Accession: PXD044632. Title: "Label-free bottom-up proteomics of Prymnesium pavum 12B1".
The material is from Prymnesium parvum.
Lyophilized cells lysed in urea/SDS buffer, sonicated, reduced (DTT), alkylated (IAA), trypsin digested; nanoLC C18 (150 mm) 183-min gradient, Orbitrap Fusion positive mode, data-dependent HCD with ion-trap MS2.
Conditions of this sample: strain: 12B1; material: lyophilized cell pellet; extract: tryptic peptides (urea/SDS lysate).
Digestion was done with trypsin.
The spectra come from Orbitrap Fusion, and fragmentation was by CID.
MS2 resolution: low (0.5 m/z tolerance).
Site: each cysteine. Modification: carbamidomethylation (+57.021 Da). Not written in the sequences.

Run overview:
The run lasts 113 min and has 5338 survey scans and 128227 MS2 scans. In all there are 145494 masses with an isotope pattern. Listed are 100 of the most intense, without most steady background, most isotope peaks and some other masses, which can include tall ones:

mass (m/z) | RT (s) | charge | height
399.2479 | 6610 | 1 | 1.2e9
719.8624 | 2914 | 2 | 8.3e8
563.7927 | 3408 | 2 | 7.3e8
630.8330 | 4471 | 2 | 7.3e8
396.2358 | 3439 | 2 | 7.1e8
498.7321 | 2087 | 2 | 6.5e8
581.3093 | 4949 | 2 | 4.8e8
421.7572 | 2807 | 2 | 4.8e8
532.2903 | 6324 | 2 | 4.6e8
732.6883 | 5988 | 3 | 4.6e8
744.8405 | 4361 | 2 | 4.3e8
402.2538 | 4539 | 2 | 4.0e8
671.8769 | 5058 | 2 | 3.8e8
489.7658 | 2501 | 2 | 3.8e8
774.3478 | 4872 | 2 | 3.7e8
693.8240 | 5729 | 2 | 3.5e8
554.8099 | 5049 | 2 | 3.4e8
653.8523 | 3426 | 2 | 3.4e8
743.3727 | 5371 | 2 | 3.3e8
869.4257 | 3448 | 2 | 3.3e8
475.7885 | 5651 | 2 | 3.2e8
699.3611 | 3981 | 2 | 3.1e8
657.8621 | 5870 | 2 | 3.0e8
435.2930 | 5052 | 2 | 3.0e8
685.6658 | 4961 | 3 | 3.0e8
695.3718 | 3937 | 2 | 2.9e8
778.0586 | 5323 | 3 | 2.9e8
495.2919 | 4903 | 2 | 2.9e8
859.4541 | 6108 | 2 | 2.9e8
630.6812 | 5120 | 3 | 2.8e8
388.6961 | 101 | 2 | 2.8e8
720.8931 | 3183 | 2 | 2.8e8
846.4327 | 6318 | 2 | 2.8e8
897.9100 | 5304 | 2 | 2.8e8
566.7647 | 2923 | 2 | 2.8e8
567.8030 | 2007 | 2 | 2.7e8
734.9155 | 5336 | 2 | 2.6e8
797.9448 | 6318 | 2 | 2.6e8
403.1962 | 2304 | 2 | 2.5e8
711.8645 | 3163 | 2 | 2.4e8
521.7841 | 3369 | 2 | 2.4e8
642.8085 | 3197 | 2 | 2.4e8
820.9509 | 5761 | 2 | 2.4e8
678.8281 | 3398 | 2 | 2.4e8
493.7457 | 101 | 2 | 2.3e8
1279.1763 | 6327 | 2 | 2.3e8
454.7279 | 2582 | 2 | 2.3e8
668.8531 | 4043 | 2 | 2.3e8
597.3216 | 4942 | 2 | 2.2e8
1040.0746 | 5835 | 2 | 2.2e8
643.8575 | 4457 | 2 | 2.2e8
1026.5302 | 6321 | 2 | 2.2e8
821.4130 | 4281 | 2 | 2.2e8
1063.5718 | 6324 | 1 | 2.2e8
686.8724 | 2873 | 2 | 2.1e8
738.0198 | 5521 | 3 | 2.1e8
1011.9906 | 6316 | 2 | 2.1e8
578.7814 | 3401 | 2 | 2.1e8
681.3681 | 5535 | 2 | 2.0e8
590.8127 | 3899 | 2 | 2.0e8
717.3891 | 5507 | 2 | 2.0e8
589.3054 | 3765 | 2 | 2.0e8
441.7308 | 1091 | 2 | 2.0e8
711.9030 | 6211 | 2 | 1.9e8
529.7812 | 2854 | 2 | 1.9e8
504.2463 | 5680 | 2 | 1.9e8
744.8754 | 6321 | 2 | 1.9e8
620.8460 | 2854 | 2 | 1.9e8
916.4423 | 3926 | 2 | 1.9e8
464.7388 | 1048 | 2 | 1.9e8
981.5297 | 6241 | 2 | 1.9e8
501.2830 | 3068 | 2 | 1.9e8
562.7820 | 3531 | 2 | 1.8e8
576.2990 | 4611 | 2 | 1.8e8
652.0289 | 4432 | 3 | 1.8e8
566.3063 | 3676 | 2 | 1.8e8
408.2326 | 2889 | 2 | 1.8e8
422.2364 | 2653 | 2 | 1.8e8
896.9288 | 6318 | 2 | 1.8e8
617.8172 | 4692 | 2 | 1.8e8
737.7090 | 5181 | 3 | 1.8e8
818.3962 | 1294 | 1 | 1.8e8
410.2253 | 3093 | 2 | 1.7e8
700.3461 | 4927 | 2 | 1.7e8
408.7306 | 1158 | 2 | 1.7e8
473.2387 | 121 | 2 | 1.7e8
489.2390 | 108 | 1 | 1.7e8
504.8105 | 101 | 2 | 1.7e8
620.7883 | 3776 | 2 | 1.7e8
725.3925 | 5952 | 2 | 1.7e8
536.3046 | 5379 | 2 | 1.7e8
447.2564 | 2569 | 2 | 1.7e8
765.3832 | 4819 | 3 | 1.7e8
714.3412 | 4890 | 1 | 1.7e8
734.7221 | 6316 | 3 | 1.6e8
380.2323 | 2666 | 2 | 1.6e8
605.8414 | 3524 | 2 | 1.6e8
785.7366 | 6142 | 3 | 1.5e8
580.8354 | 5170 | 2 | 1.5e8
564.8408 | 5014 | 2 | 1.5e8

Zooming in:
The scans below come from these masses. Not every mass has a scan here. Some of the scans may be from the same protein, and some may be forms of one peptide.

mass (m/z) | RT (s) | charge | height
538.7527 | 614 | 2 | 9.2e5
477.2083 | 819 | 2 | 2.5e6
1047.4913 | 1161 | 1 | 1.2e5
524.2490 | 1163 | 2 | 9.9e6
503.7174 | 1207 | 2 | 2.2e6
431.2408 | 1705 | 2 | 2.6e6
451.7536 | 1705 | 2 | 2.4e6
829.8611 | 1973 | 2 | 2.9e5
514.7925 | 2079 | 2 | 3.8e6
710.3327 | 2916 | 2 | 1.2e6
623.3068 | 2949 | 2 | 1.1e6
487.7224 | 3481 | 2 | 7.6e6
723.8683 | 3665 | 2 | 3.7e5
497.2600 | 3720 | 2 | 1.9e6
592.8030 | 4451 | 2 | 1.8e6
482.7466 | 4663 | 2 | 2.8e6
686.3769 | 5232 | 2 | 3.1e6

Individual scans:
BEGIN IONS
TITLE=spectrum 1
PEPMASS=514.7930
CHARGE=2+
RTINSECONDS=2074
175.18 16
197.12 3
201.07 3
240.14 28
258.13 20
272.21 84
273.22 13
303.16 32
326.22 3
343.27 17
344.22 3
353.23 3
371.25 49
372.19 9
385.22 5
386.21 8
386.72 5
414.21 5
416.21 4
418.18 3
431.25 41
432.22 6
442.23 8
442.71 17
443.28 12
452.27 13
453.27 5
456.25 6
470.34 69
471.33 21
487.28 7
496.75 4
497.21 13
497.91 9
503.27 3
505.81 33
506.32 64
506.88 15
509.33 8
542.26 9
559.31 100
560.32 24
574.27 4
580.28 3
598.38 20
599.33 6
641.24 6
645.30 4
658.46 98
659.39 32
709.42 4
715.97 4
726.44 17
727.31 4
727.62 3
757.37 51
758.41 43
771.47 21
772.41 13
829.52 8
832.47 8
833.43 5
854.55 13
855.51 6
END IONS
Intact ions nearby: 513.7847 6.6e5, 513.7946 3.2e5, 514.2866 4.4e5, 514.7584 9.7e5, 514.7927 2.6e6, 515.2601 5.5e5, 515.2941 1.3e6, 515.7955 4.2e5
Possible sequences:
#1 GSLLVQQQR 99%
From: HTH myb-type domain-containing protein (AB1Y20_007865, A0AB34IT42)
Fragment ions: 175.18 (y1); 303.16 (y2); 431.25 (y3); 559.31 (y4); 658.46 (y5); 771.47 (y6); 386.21 (y6^2); 442.71 (y7^2); 258.13 (b3); 371.25 (b4); 470.34 (b5); 598.38 (b6); 726.44 (b7); 854.55 (b8); 414.21 (y3-NH3); 542.26 (y4-NH3); 240.14 (b3-H2O); 353.23 (b4-H2O); 452.27 (b5-H2O); 580.28 (b6-H2O); 709.42 (b7-NH3); 343.27 (a4); 505.81 (prec-H2O^2); 372.19 (b4 M+1); 432.22 (y3 M+1); 453.27 (b5-H2O M+1); 471.33 (b5 M+1); 560.32 (y4 M+1); 599.33 (b6 M+1); 659.39 (y5 M+1); 727.31 (b7 M+1); 772.41 (y6 M+1); 855.51 (b8 M+1)

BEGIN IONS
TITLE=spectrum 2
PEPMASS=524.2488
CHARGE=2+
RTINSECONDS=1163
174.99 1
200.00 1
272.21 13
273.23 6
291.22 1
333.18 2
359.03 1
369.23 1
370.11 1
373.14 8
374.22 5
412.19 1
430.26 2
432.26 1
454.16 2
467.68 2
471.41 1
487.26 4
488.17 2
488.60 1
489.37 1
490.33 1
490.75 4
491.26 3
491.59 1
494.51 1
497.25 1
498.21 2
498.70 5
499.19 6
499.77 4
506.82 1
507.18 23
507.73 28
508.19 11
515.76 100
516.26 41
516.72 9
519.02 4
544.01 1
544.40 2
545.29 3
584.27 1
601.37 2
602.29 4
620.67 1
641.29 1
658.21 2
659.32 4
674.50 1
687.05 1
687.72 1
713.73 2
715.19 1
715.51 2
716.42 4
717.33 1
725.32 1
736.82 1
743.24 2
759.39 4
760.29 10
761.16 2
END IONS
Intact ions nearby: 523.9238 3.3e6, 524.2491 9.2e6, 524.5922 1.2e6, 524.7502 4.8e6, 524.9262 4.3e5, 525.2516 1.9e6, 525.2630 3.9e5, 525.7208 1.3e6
Possible sequences:
#1 QGFNNNTPR 99%
From: Uncharacterized protein (AB1Y20_021633, A0AB34JK11)
Fragment ions: 272.21 (y2); 373.14 (y3); 487.26 (y4); 601.37 (y5); 715.51 (y6); 333.18 (b3); 430.26 (b4-NH3); 658.21 (b6-NH3); 759.39 (b7-NH3)

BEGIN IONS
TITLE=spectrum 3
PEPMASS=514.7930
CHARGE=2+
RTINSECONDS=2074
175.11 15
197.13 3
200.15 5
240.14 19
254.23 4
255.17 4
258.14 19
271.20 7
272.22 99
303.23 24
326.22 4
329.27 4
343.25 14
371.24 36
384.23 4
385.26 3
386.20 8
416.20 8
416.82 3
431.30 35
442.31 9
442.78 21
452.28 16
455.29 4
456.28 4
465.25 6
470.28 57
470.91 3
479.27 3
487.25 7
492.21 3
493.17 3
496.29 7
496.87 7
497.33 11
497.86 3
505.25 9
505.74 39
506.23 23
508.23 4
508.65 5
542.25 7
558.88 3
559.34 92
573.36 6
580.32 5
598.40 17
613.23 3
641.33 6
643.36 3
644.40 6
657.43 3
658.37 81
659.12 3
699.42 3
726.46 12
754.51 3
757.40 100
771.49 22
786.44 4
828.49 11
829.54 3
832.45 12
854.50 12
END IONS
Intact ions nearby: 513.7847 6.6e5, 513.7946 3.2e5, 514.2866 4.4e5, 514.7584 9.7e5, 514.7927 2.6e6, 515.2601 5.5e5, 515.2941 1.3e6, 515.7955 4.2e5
The same precursor as scan 1 and at about the same time. The peaks in common include that scan's b8, y1, y2, y3, y4, y5, y6 and y7^2.
Possible sequences:
#1 GSLLVQQQR 99%
From: HTH myb-type domain-containing protein (AB1Y20_007865, A0AB34IT42)
Fragment ions: 175.11 (y1); 303.23 (y2); 431.30 (y3); 559.34 (y4); 658.37 (y5); 771.49 (y6); 442.78 (y7^2); 258.14 (b3); 371.24 (b4); 470.28 (b5); 598.40 (b6); 726.46 (b7); 854.50 (b8); 542.25 (y4-NH3); 641.33 (y5-NH3); 754.51 (y6-NH3); 240.14 (b3-H2O); 452.28 (b5-H2O); 580.32 (b6-H2O); 343.25 (a4); 442.31 (a5); 505.74 (prec-H2O^2)

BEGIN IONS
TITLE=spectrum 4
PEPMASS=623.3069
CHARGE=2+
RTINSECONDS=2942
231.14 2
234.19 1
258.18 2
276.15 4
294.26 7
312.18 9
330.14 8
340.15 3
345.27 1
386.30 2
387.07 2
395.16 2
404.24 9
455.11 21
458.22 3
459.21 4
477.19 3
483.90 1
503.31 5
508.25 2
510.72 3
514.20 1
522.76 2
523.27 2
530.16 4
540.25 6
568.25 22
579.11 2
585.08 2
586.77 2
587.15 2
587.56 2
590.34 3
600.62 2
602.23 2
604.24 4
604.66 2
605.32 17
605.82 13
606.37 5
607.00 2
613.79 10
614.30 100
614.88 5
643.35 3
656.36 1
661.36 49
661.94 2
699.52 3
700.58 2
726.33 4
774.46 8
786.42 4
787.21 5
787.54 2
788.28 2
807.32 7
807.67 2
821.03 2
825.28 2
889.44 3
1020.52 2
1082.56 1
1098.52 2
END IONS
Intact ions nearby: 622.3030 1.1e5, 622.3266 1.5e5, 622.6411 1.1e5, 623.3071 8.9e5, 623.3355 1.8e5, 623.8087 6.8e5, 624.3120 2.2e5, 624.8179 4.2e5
Possible sequences:
#1 QPMDLGTVQEK 99%
From: Bromo domain-containing protein (AB1Y20_002754, A0AB34JBA4)
Fragment ions: 276.15 (y2); 404.24 (y3); 503.31 (y4); 661.36 (y6); 774.46 (y7); 889.44 (y8); 510.72 (y9^2); 386.30 (y3-H2O); 643.35 (y6-H2O); 340.15 (b3-NH3); 455.11 (b4-NH3); 568.25 (b5-NH3); 726.33 (b7-NH3); 614.30 (prec-H2O^2)

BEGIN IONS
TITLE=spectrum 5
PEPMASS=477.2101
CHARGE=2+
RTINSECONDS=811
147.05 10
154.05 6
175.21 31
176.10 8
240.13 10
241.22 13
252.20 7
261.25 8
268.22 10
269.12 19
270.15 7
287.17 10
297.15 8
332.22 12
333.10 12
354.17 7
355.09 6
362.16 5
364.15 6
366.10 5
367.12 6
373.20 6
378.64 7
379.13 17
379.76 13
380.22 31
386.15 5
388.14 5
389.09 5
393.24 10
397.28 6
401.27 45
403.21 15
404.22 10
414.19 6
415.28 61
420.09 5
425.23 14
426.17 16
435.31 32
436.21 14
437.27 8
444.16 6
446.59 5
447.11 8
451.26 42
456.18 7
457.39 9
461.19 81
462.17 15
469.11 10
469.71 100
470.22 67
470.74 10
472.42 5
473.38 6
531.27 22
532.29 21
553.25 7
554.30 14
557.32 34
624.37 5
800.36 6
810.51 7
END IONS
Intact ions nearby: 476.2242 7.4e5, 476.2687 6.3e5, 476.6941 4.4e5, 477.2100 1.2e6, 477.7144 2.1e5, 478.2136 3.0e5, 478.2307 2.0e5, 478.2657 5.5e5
Possible sequences: no reliable match

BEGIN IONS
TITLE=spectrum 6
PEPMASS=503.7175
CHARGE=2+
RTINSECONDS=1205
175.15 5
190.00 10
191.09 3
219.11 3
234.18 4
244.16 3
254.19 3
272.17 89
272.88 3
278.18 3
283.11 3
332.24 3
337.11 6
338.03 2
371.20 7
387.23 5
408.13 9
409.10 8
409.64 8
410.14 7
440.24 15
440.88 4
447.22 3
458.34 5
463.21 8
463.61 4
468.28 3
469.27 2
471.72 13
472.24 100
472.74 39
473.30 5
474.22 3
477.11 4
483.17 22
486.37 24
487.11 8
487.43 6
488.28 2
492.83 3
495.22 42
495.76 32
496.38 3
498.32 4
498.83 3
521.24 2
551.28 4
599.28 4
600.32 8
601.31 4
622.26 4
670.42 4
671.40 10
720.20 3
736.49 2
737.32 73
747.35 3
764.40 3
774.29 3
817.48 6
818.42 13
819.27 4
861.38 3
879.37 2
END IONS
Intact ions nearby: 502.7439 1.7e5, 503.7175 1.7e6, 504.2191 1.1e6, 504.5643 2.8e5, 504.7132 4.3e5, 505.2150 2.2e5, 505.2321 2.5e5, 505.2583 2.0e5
Possible sequences:
#1 (ac)-M(ox)M(ox)ALDHSK 90%
From: Uncharacterized protein (AB1Y20_021633, A0AB34JK11)
Fragment ions: 234.18 (y2); 371.20 (y3); 486.37 (y4); 599.28 (y5); 670.42 (y6); 817.48 (y7); 409.64 (y7^2); 190.00 (b1); 337.11 (b2); 408.13 (b3); 521.24 (b4); 468.28 (y4-H2O)

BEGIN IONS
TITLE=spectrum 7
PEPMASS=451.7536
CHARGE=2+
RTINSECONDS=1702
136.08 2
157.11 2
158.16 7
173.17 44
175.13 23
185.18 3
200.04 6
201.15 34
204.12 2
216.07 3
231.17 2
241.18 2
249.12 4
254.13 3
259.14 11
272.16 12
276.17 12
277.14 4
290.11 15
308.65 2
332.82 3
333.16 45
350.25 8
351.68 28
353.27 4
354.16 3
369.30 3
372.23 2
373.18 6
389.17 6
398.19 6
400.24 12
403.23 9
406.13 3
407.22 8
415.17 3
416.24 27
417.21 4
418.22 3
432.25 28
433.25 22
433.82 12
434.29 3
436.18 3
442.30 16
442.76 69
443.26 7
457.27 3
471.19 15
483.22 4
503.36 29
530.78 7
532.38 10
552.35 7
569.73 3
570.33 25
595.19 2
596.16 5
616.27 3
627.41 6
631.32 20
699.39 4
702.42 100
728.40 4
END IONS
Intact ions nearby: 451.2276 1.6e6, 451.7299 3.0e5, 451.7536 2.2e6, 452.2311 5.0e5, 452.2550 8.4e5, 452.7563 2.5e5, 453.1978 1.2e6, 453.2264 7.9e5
Possible sequences:
#1 SIAQAVGTR 99%
From: HTH myb-type domain-containing protein (AB1Y20_007865, A0AB34IT42)
Fragment ions: 175.13 (y1); 276.17 (y2); 333.16 (y3); 432.25 (y4); 503.36 (y5); 631.32 (y6); 702.42 (y7); 351.68 (y7^2); 201.15 (b2); 272.16 (b3); 400.24 (b4); 471.19 (b5); 570.33 (b6); 627.41 (b7); 728.40 (b8); 157.11 (y1-H2O); 158.16 (y1-NH3); 259.14 (y2-NH3); 254.13 (b3-H2O); 552.35 (b6-H2O); 173.17 (a2); 372.23 (a4); 442.76 (prec-H2O^2)

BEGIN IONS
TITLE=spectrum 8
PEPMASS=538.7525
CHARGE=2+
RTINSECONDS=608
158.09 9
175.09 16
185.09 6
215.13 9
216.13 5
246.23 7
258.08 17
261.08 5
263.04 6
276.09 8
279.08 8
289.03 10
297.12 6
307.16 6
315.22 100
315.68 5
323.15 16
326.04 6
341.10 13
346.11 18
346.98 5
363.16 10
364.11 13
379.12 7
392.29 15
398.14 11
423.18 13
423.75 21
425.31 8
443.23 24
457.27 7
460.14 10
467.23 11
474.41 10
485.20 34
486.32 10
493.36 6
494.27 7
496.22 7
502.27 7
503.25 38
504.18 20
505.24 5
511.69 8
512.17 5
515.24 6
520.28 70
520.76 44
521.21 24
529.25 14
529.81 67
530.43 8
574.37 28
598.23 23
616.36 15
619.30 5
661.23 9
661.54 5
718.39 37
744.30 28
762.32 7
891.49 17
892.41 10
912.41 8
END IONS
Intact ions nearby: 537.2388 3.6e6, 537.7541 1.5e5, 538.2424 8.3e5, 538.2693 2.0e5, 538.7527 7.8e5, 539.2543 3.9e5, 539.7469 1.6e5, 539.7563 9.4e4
Possible sequences:
#1 ETQGSMQPAK 99%
From: HTH myb-type domain-containing protein (AB1Y20_007865, A0AB34IT42)
Fragment ions: 315.22 (y3); 443.23 (y4); 574.37 (y5); 661.23 (y6); 718.39 (y7); 423.75 (y8^2); 474.41 (y9^2); 503.25 (b5); 762.32 (b7); 297.12 (y3-H2O); 425.31 (y4-H2O); 341.10 (b3-H2O); 398.14 (b4-H2O); 485.20 (b5-H2O); 616.36 (b6-H2O); 744.30 (b7-H2O); 912.41 (b9-H2O); 529.81 (prec-H2O^2); 486.32 (b5-H2O M+1)

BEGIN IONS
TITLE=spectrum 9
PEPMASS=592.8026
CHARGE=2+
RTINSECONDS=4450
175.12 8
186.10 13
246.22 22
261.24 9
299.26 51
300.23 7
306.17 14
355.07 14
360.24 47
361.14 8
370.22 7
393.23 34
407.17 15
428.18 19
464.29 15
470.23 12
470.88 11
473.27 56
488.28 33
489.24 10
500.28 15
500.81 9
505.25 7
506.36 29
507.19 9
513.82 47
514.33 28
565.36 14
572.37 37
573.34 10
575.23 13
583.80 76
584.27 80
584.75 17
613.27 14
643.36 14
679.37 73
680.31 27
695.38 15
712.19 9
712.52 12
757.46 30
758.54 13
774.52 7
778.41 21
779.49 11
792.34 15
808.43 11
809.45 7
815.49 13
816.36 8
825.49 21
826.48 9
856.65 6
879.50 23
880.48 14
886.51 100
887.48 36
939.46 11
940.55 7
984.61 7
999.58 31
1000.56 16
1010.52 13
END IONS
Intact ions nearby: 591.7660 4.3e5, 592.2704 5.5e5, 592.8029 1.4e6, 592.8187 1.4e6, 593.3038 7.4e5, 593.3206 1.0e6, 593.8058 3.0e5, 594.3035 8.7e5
Possible sequences:
#1 SAFTVNTAFAR 99%
From: ER membrane protein complex subunit 4 (AB1Y20_016842, A0AB34I9M5)
Fragment ions: 175.12 (y1); 246.22 (y2); 393.23 (y3); 464.29 (y4); 565.36 (y5); 679.37 (y6); 778.41 (y7); 879.50 (y8); 513.82 (y9^2); 306.17 (b3); 407.17 (b4); 506.36 (b5); 792.34 (b8); 939.46 (b9); 1010.52 (b10); 488.28 (b5-H2O); 774.52 (b8-H2O); 584.27 (prec-H2O^2); 489.24 (b5-H2O M+1); 507.19 (b5 M+1); 680.31 (y6 M+1); 779.49 (y7 M+1); 880.48 (y8 M+1); 940.55 (b9 M+1)

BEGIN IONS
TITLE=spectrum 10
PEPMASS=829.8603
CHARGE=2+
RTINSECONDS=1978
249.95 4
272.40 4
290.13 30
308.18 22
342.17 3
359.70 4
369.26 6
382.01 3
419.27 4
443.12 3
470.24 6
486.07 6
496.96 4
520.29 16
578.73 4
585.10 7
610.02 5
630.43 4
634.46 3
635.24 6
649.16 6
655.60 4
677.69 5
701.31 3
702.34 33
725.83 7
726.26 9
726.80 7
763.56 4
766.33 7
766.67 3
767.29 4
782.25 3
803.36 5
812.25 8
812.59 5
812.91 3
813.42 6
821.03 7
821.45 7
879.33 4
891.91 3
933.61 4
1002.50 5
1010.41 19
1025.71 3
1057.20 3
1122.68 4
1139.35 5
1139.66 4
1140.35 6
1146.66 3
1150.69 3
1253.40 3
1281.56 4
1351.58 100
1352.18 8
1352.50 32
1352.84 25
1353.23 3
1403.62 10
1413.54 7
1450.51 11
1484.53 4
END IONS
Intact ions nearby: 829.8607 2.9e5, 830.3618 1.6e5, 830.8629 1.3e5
Possible sequences:
#1 HAVPDESCQPYEAR 99%
From: Peptidase C1A papain C-terminal domain-containing protein (AB1Y20_021769, A0AB34JMH1)
Fragment ions: 635.24 (y5); 1010.41 (y8); 1351.58 (y11); 1450.51 (y12); 726.26 (y12^2); 308.18 (b3); 520.29 (b5); 649.16 (b6); 1413.54 (b12); 1484.53 (b13); 290.13 (b3-H2O)

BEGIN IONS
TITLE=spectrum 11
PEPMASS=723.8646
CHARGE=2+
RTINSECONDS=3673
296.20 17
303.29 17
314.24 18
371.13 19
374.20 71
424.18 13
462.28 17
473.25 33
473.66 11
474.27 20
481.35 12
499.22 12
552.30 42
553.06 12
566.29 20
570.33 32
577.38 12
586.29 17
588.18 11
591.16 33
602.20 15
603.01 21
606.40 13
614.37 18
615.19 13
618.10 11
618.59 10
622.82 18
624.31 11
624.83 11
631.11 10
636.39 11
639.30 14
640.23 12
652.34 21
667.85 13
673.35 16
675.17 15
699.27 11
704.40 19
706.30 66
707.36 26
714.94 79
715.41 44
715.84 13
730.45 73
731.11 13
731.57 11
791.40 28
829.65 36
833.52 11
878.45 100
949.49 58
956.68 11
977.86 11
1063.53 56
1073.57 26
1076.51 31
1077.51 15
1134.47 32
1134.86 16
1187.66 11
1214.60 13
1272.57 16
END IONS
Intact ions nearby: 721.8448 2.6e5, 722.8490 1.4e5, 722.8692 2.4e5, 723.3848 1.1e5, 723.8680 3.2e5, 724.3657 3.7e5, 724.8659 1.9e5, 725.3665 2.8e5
Possible sequences:
#1 LEQSCVGSLVAQR 99%
From: Protein transport protein SEC24 (AB1Y20_009901, A0AB34K270)
Fragment ions: 303.29 (y2); 374.20 (y3); 473.25 (y4); 586.29 (y5); 673.35 (y6); 730.45 (y7); 829.65 (y8); 1076.51 (y10); 603.01 (y11^2); 371.13 (b3); 618.10 (b5); 1073.57 (b10); 1272.57 (b12); 699.27 (b6-H2O); 714.94 (prec-H2O^2); 1077.51 (y10 M+1)

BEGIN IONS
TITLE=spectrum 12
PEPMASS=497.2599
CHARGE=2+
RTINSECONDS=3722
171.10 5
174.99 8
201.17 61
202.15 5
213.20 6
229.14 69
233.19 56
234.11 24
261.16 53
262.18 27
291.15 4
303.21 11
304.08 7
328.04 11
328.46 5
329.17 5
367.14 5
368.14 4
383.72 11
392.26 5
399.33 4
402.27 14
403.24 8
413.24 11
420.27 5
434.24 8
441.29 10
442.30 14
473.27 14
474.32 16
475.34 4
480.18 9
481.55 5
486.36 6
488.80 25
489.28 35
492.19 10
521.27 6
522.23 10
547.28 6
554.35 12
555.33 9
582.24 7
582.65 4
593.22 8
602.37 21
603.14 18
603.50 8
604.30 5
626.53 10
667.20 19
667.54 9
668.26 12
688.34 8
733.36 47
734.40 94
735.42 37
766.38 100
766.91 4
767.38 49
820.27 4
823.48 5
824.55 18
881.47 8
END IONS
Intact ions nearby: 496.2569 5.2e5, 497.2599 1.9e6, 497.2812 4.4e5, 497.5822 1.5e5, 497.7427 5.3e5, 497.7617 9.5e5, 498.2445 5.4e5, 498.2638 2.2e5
Possible sequences:
#1 LFMEAVQR 99%
From: HTH myb-type domain-containing protein (AB1Y20_007865, A0AB34IT42)
Fragment ions: 174.99 (y1); 303.21 (y2); 402.27 (y3); 473.27 (y4); 602.37 (y5); 733.36 (y6); 367.14 (y6^2); 261.16 (b2); 392.26 (b3); 521.27 (b4); 233.19 (a2)

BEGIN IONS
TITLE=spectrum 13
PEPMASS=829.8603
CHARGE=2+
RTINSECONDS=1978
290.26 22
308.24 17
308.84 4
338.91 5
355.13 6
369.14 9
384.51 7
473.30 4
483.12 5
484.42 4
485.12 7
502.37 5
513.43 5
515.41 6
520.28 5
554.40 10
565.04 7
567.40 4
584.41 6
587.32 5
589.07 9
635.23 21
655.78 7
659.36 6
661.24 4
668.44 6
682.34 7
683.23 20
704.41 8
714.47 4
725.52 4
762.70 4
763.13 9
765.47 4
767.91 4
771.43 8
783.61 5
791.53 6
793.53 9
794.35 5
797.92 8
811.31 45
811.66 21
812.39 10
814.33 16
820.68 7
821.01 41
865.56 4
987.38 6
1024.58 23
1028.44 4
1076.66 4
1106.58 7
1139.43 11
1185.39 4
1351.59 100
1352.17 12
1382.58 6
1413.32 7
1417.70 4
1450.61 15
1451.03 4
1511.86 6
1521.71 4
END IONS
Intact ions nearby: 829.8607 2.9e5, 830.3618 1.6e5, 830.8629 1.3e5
Same precursor as scan 10 and at about the same time. The peaks in common include scan 10's b3, y5, y11 and y12.
Possible sequences:
#1 HAVPDESCQPYEAR 99%
From: Peptidase C1A papain C-terminal domain-containing protein (AB1Y20_021769, A0AB34JMH1)
Fragment ions: 635.23 (y5); 763.13 (y6); 1139.43 (y9); 1351.59 (y11); 1450.61 (y12); 1521.71 (y13); 308.24 (b3); 369.14 (b7^2); 1024.58 (b9); 290.26 (b3-H2O); 502.37 (b5-H2O); 821.01 (prec-H2O^2)

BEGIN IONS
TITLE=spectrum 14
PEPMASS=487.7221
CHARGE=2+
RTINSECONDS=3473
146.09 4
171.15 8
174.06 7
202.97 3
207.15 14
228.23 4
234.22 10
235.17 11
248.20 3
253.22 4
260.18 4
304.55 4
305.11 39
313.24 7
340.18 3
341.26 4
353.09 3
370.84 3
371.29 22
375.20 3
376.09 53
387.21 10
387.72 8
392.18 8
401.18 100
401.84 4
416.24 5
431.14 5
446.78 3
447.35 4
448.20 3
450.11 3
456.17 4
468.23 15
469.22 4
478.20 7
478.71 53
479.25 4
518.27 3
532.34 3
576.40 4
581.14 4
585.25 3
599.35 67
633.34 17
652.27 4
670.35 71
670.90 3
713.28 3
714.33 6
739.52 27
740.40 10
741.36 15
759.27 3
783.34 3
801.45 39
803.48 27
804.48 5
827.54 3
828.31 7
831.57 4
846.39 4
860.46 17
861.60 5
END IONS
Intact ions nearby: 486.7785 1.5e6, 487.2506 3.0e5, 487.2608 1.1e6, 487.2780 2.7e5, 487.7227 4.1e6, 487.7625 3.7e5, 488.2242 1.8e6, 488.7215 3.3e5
Compared with scan 6, this peptide measures about 31.99 Da lighter. Recurring here: that scan's y2, y3, y5 and y6. Moved by the same mass: scan 6's b2 to 305.11, b3 to 376.09.
Possible sequences:
#1 (ac)-MMALDHSK 99%
From: Uncharacterized protein (AB1Y20_021633, A0AB34JK11)
Fragment ions: 234.22 (y2); 371.29 (y3); 599.35 (y5); 670.35 (y6); 801.45 (y7); 401.18 (y7^2); 174.06 (b1); 305.11 (b2); 376.09 (b3); 741.36 (b6); 828.31 (b7); 468.23 (y4-H2O); 652.27 (y6-H2O); 783.34 (y7-H2O); 392.18 (y7-H2O^2); 146.09 (a1); 478.71 (prec-H2O^2)

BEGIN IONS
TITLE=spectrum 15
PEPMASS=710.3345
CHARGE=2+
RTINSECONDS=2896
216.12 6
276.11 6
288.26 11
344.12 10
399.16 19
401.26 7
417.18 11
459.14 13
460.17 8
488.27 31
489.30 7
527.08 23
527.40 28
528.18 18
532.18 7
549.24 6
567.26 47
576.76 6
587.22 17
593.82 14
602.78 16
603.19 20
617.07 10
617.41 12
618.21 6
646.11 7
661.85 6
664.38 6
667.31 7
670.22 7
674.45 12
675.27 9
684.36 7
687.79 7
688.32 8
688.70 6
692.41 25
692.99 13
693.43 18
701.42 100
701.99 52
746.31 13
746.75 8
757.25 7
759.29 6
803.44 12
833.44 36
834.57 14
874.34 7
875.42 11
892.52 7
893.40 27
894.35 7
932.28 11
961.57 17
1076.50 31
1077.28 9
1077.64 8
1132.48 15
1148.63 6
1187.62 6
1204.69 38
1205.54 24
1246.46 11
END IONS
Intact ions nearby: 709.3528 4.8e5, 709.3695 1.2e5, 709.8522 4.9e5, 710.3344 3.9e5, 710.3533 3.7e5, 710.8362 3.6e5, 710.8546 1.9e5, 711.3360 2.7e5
Possible sequences:
#1 SQQDQSEESLLR 99%
From: Trafficking protein particle complex subunit 2-like protein (AB1Y20_021004, A0AB34JJ56)
Fragment ions: 288.26 (y2); 401.26 (y3); 488.27 (y4); 617.41 (y5); 746.31 (y6); 833.44 (y7); 417.18 (y7^2); 961.57 (y8); 1076.50 (y9); 1204.69 (y10); 602.78 (y10^2); 667.31 (y11^2); 216.12 (b2); 344.12 (b3); 459.14 (b4); 587.22 (b5); 803.44 (b7); 932.28 (b8); 1132.48 (b10); 1187.62 (y10-NH3); 593.82 (y10-H2O^2); 701.42 (prec-H2O^2); 489.30 (y4 M+1); 618.21 (y5 M+1); 834.57 (y7 M+1); 1205.54 (y10 M+1)

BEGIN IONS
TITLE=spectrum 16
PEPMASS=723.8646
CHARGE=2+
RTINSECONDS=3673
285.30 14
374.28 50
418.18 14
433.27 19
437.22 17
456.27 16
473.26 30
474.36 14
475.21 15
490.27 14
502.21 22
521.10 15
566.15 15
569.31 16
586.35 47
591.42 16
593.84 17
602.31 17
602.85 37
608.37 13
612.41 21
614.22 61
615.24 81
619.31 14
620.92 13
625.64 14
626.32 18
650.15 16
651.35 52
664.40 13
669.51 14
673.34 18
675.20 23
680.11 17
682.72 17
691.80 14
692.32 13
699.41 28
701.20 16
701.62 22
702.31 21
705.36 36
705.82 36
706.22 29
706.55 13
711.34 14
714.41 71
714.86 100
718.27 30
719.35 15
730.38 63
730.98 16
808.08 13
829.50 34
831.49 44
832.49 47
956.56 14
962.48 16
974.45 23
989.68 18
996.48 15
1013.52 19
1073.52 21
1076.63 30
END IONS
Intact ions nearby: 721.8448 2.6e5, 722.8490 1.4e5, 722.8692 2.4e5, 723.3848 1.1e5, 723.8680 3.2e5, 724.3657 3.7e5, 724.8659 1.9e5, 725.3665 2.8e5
The same precursor as scan 11 and at about the same time. The peaks in common include that scan's y3, y4, y5, y6, y7, y8, y10 and y11^2.
Possible sequences:
#1 LEQSCVGSLVAQR 99%
From: Protein transport protein SEC24 (AB1Y20_009901, A0AB34K270)
Fragment ions: 374.28 (y3); 473.26 (y4); 586.35 (y5); 673.34 (y6); 730.38 (y7); 829.50 (y8); 1076.63 (y10); 602.85 (y11^2); 974.45 (b9); 1073.52 (b10); 456.27 (y4-NH3); 569.31 (y5-NH3); 714.86 (prec-H2O^2)

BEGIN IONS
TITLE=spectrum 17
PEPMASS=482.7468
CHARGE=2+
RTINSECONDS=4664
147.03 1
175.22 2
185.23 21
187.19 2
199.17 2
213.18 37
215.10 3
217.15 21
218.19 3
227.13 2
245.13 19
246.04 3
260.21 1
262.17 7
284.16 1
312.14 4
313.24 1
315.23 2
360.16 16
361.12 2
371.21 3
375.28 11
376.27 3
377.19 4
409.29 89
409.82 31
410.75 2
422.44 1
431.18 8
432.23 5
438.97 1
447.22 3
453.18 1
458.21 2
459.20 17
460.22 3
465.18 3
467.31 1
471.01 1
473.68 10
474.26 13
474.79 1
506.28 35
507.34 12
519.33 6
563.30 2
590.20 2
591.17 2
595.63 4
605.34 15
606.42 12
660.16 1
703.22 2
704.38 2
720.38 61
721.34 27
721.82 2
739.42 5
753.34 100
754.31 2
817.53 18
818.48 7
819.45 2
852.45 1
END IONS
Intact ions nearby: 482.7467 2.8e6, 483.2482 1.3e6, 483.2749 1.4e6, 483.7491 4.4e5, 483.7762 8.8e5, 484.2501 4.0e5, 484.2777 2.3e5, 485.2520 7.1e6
Possible sequences:
#1 FPDVMLSR 99%
From: Peptidase C1A papain C-terminal domain-containing protein (AB1Y20_021769, A0AB34JMH1)
Fragment ions: 262.17 (y2); 375.28 (y3); 506.28 (y4); 605.34 (y5); 720.38 (y6); 817.53 (y7); 409.29 (y7^2); 245.13 (b2); 360.16 (b3); 459.20 (b4); 217.15 (a2); 473.68 (prec-H2O^2); 361.12 (b3 M+1); 376.27 (y3 M+1); 460.22 (b4 M+1); 507.34 (y4 M+1); 721.34 (y6 M+1); 818.48 (y7 M+1)

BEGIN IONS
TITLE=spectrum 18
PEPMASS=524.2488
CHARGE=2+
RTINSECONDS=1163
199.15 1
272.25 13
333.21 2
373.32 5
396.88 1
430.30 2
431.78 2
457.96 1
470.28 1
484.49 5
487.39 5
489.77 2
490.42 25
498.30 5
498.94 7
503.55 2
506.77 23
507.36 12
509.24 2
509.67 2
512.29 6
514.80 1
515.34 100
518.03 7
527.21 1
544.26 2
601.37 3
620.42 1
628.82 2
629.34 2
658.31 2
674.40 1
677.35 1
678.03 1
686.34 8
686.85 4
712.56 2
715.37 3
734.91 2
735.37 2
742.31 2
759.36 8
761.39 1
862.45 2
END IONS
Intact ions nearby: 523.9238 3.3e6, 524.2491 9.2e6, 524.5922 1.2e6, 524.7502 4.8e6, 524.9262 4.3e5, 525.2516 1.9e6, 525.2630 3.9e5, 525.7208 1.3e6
The same precursor as scan 2 and at about the same time. Shared peaks include that scan's b3, y2, y3, y4, y5 and y6.
Possible sequences:
#1 QGFNNNTPR 99%
From: Uncharacterized protein (AB1Y20_021633, A0AB34JK11)
Fragment ions: 272.25 (y2); 373.32 (y3); 487.39 (y4); 601.37 (y5); 715.37 (y6); 333.21 (b3); 544.26 (b5-NH3); 658.31 (b6-NH3); 759.36 (b7-NH3); 515.34 (prec-H2O^2)

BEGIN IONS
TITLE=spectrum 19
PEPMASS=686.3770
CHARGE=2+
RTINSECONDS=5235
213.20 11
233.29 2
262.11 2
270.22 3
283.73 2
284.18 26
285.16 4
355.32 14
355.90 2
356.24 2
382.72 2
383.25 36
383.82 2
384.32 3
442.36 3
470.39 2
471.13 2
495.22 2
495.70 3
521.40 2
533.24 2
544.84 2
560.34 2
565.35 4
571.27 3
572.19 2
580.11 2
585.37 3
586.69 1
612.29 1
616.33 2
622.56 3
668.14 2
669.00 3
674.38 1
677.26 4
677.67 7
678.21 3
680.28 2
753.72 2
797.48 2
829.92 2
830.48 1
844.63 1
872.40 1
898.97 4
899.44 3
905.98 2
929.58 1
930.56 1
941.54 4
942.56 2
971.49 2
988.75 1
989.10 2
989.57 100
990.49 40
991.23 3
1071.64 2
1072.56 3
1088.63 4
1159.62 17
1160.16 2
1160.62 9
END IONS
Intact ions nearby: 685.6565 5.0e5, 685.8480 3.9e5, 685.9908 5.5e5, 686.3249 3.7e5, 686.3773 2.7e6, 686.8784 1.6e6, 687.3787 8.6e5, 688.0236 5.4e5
Possible sequences:
#1 VIAVPMDLGTVEK 65%
From: Bromo domain-containing protein (AB1Y20_002754, A0AB34JBA4), if the peptide is right
Fragment ions: 989.57 (y9); 495.22 (y9^2); 1088.63 (y10); 1159.62 (y11); 213.20 (b2); 284.18 (b3); 383.25 (b4); 355.32 (a4); 990.49 (y9 M+1)

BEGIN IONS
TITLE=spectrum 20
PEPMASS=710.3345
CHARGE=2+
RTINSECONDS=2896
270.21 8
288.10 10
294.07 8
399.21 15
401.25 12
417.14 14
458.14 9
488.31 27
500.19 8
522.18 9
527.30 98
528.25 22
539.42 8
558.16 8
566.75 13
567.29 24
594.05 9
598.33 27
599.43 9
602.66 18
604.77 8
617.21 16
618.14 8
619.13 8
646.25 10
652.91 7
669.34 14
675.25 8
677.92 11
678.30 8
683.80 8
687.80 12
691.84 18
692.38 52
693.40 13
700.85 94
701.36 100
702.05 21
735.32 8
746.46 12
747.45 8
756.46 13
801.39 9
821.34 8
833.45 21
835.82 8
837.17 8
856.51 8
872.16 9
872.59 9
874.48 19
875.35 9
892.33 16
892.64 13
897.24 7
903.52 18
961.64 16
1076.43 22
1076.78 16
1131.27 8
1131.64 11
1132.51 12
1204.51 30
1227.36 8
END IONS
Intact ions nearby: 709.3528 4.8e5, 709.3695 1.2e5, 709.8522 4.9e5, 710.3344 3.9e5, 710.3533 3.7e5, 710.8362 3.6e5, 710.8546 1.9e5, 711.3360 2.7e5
The same precursor as scan 15 and at about the same time. The peaks in common include that scan's y3, y4, y5, y6, y7, y8, y9 and y10.
Possible sequences:
#1 SQQDQSEESLLR 99%
From: Trafficking protein particle complex subunit 2-like protein (AB1Y20_021004, A0AB34JJ56)
Fragment ions: 288.10 (y2); 401.25 (y3); 488.31 (y4); 617.21 (y5); 746.46 (y6); 833.45 (y7); 961.64 (y8); 1076.43 (y9); 1204.51 (y10); 1132.51 (b10); 270.21 (y2-H2O); 1227.36 (b11-H2O); 701.36 (prec-H2O^2); 618.14 (y5 M+1)

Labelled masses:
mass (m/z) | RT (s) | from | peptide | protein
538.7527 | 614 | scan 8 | ETQGSMQPAK | HTH myb-type domain-containing protein (A0AB34IT42)
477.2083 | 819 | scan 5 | no label | -
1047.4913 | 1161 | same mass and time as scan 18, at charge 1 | QGFNNNTPR | Uncharacterized protein (A0AB34JK11)
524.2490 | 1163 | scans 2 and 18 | QGFNNNTPR | Uncharacterized protein (A0AB34JK11)
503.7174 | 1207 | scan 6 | (ac)-M(ox)M(ox)ALDHSK | Uncharacterized protein (A0AB34JK11)
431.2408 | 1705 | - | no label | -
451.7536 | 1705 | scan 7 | SIAQAVGTR | HTH myb-type domain-containing protein (A0AB34IT42)
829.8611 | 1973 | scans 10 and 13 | HAVPDESCQPYEAR | Peptidase C1A papain C-terminal domain-containing protein (A0AB34JMH1)
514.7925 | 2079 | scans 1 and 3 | GSLLVQQQR | HTH myb-type domain-containing protein (A0AB34IT42)
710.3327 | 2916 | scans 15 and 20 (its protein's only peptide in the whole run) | SQQDQSEESLLR | Trafficking protein particle complex subunit 2-like protein (A0AB34JJ56) (rests on one peptide)
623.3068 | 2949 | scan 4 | QPMDLGTVQEK | Bromo domain-containing protein (A0AB34JBA4)
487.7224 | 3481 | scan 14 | (ac)-MMALDHSK | Uncharacterized protein (A0AB34JK11)
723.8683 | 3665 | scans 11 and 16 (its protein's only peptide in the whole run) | LEQSCVGSLVAQR | Protein transport protein SEC24 (A0AB34K270) (rests on one peptide)
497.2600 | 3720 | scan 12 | LFMEAVQR | HTH myb-type domain-containing protein (A0AB34IT42)
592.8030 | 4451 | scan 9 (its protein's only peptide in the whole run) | SAFTVNTAFAR | ER membrane protein complex subunit 4 (A0AB34I9M5) (rests on one peptide)
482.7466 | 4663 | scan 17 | FPDVMLSR | Peptidase C1A papain C-terminal domain-containing protein (A0AB34JMH1)
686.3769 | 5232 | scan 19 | VIAVPMDLGTVEK (uncertain) | Bromo domain-containing protein (A0AB34JBA4), if the peptide is right

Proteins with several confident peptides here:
- Scans 1, 3, 7, 8 and 12: 4 peptides of HTH myb-type domain-containing protein (AB1Y20_007865, A0AB34IT42). These scans cover residues 97-105, 157-164, 172-180 and 199-208 of its 280 residues.
- Scans 2, 6, 14 and 18: 2 peptides of Uncharacterized protein (AB1Y20_021633, A0AB34JK11). These scans cover residues 1-8 and 86-94 of its 204 residues.
- Scans 10, 13 and 17: 2 peptides of Peptidase C1A papain C-terminal domain-containing protein (AB1Y20_021769, A0AB34JMH1). These scans cover residues 102-109 and 155-168 of its 438 residues.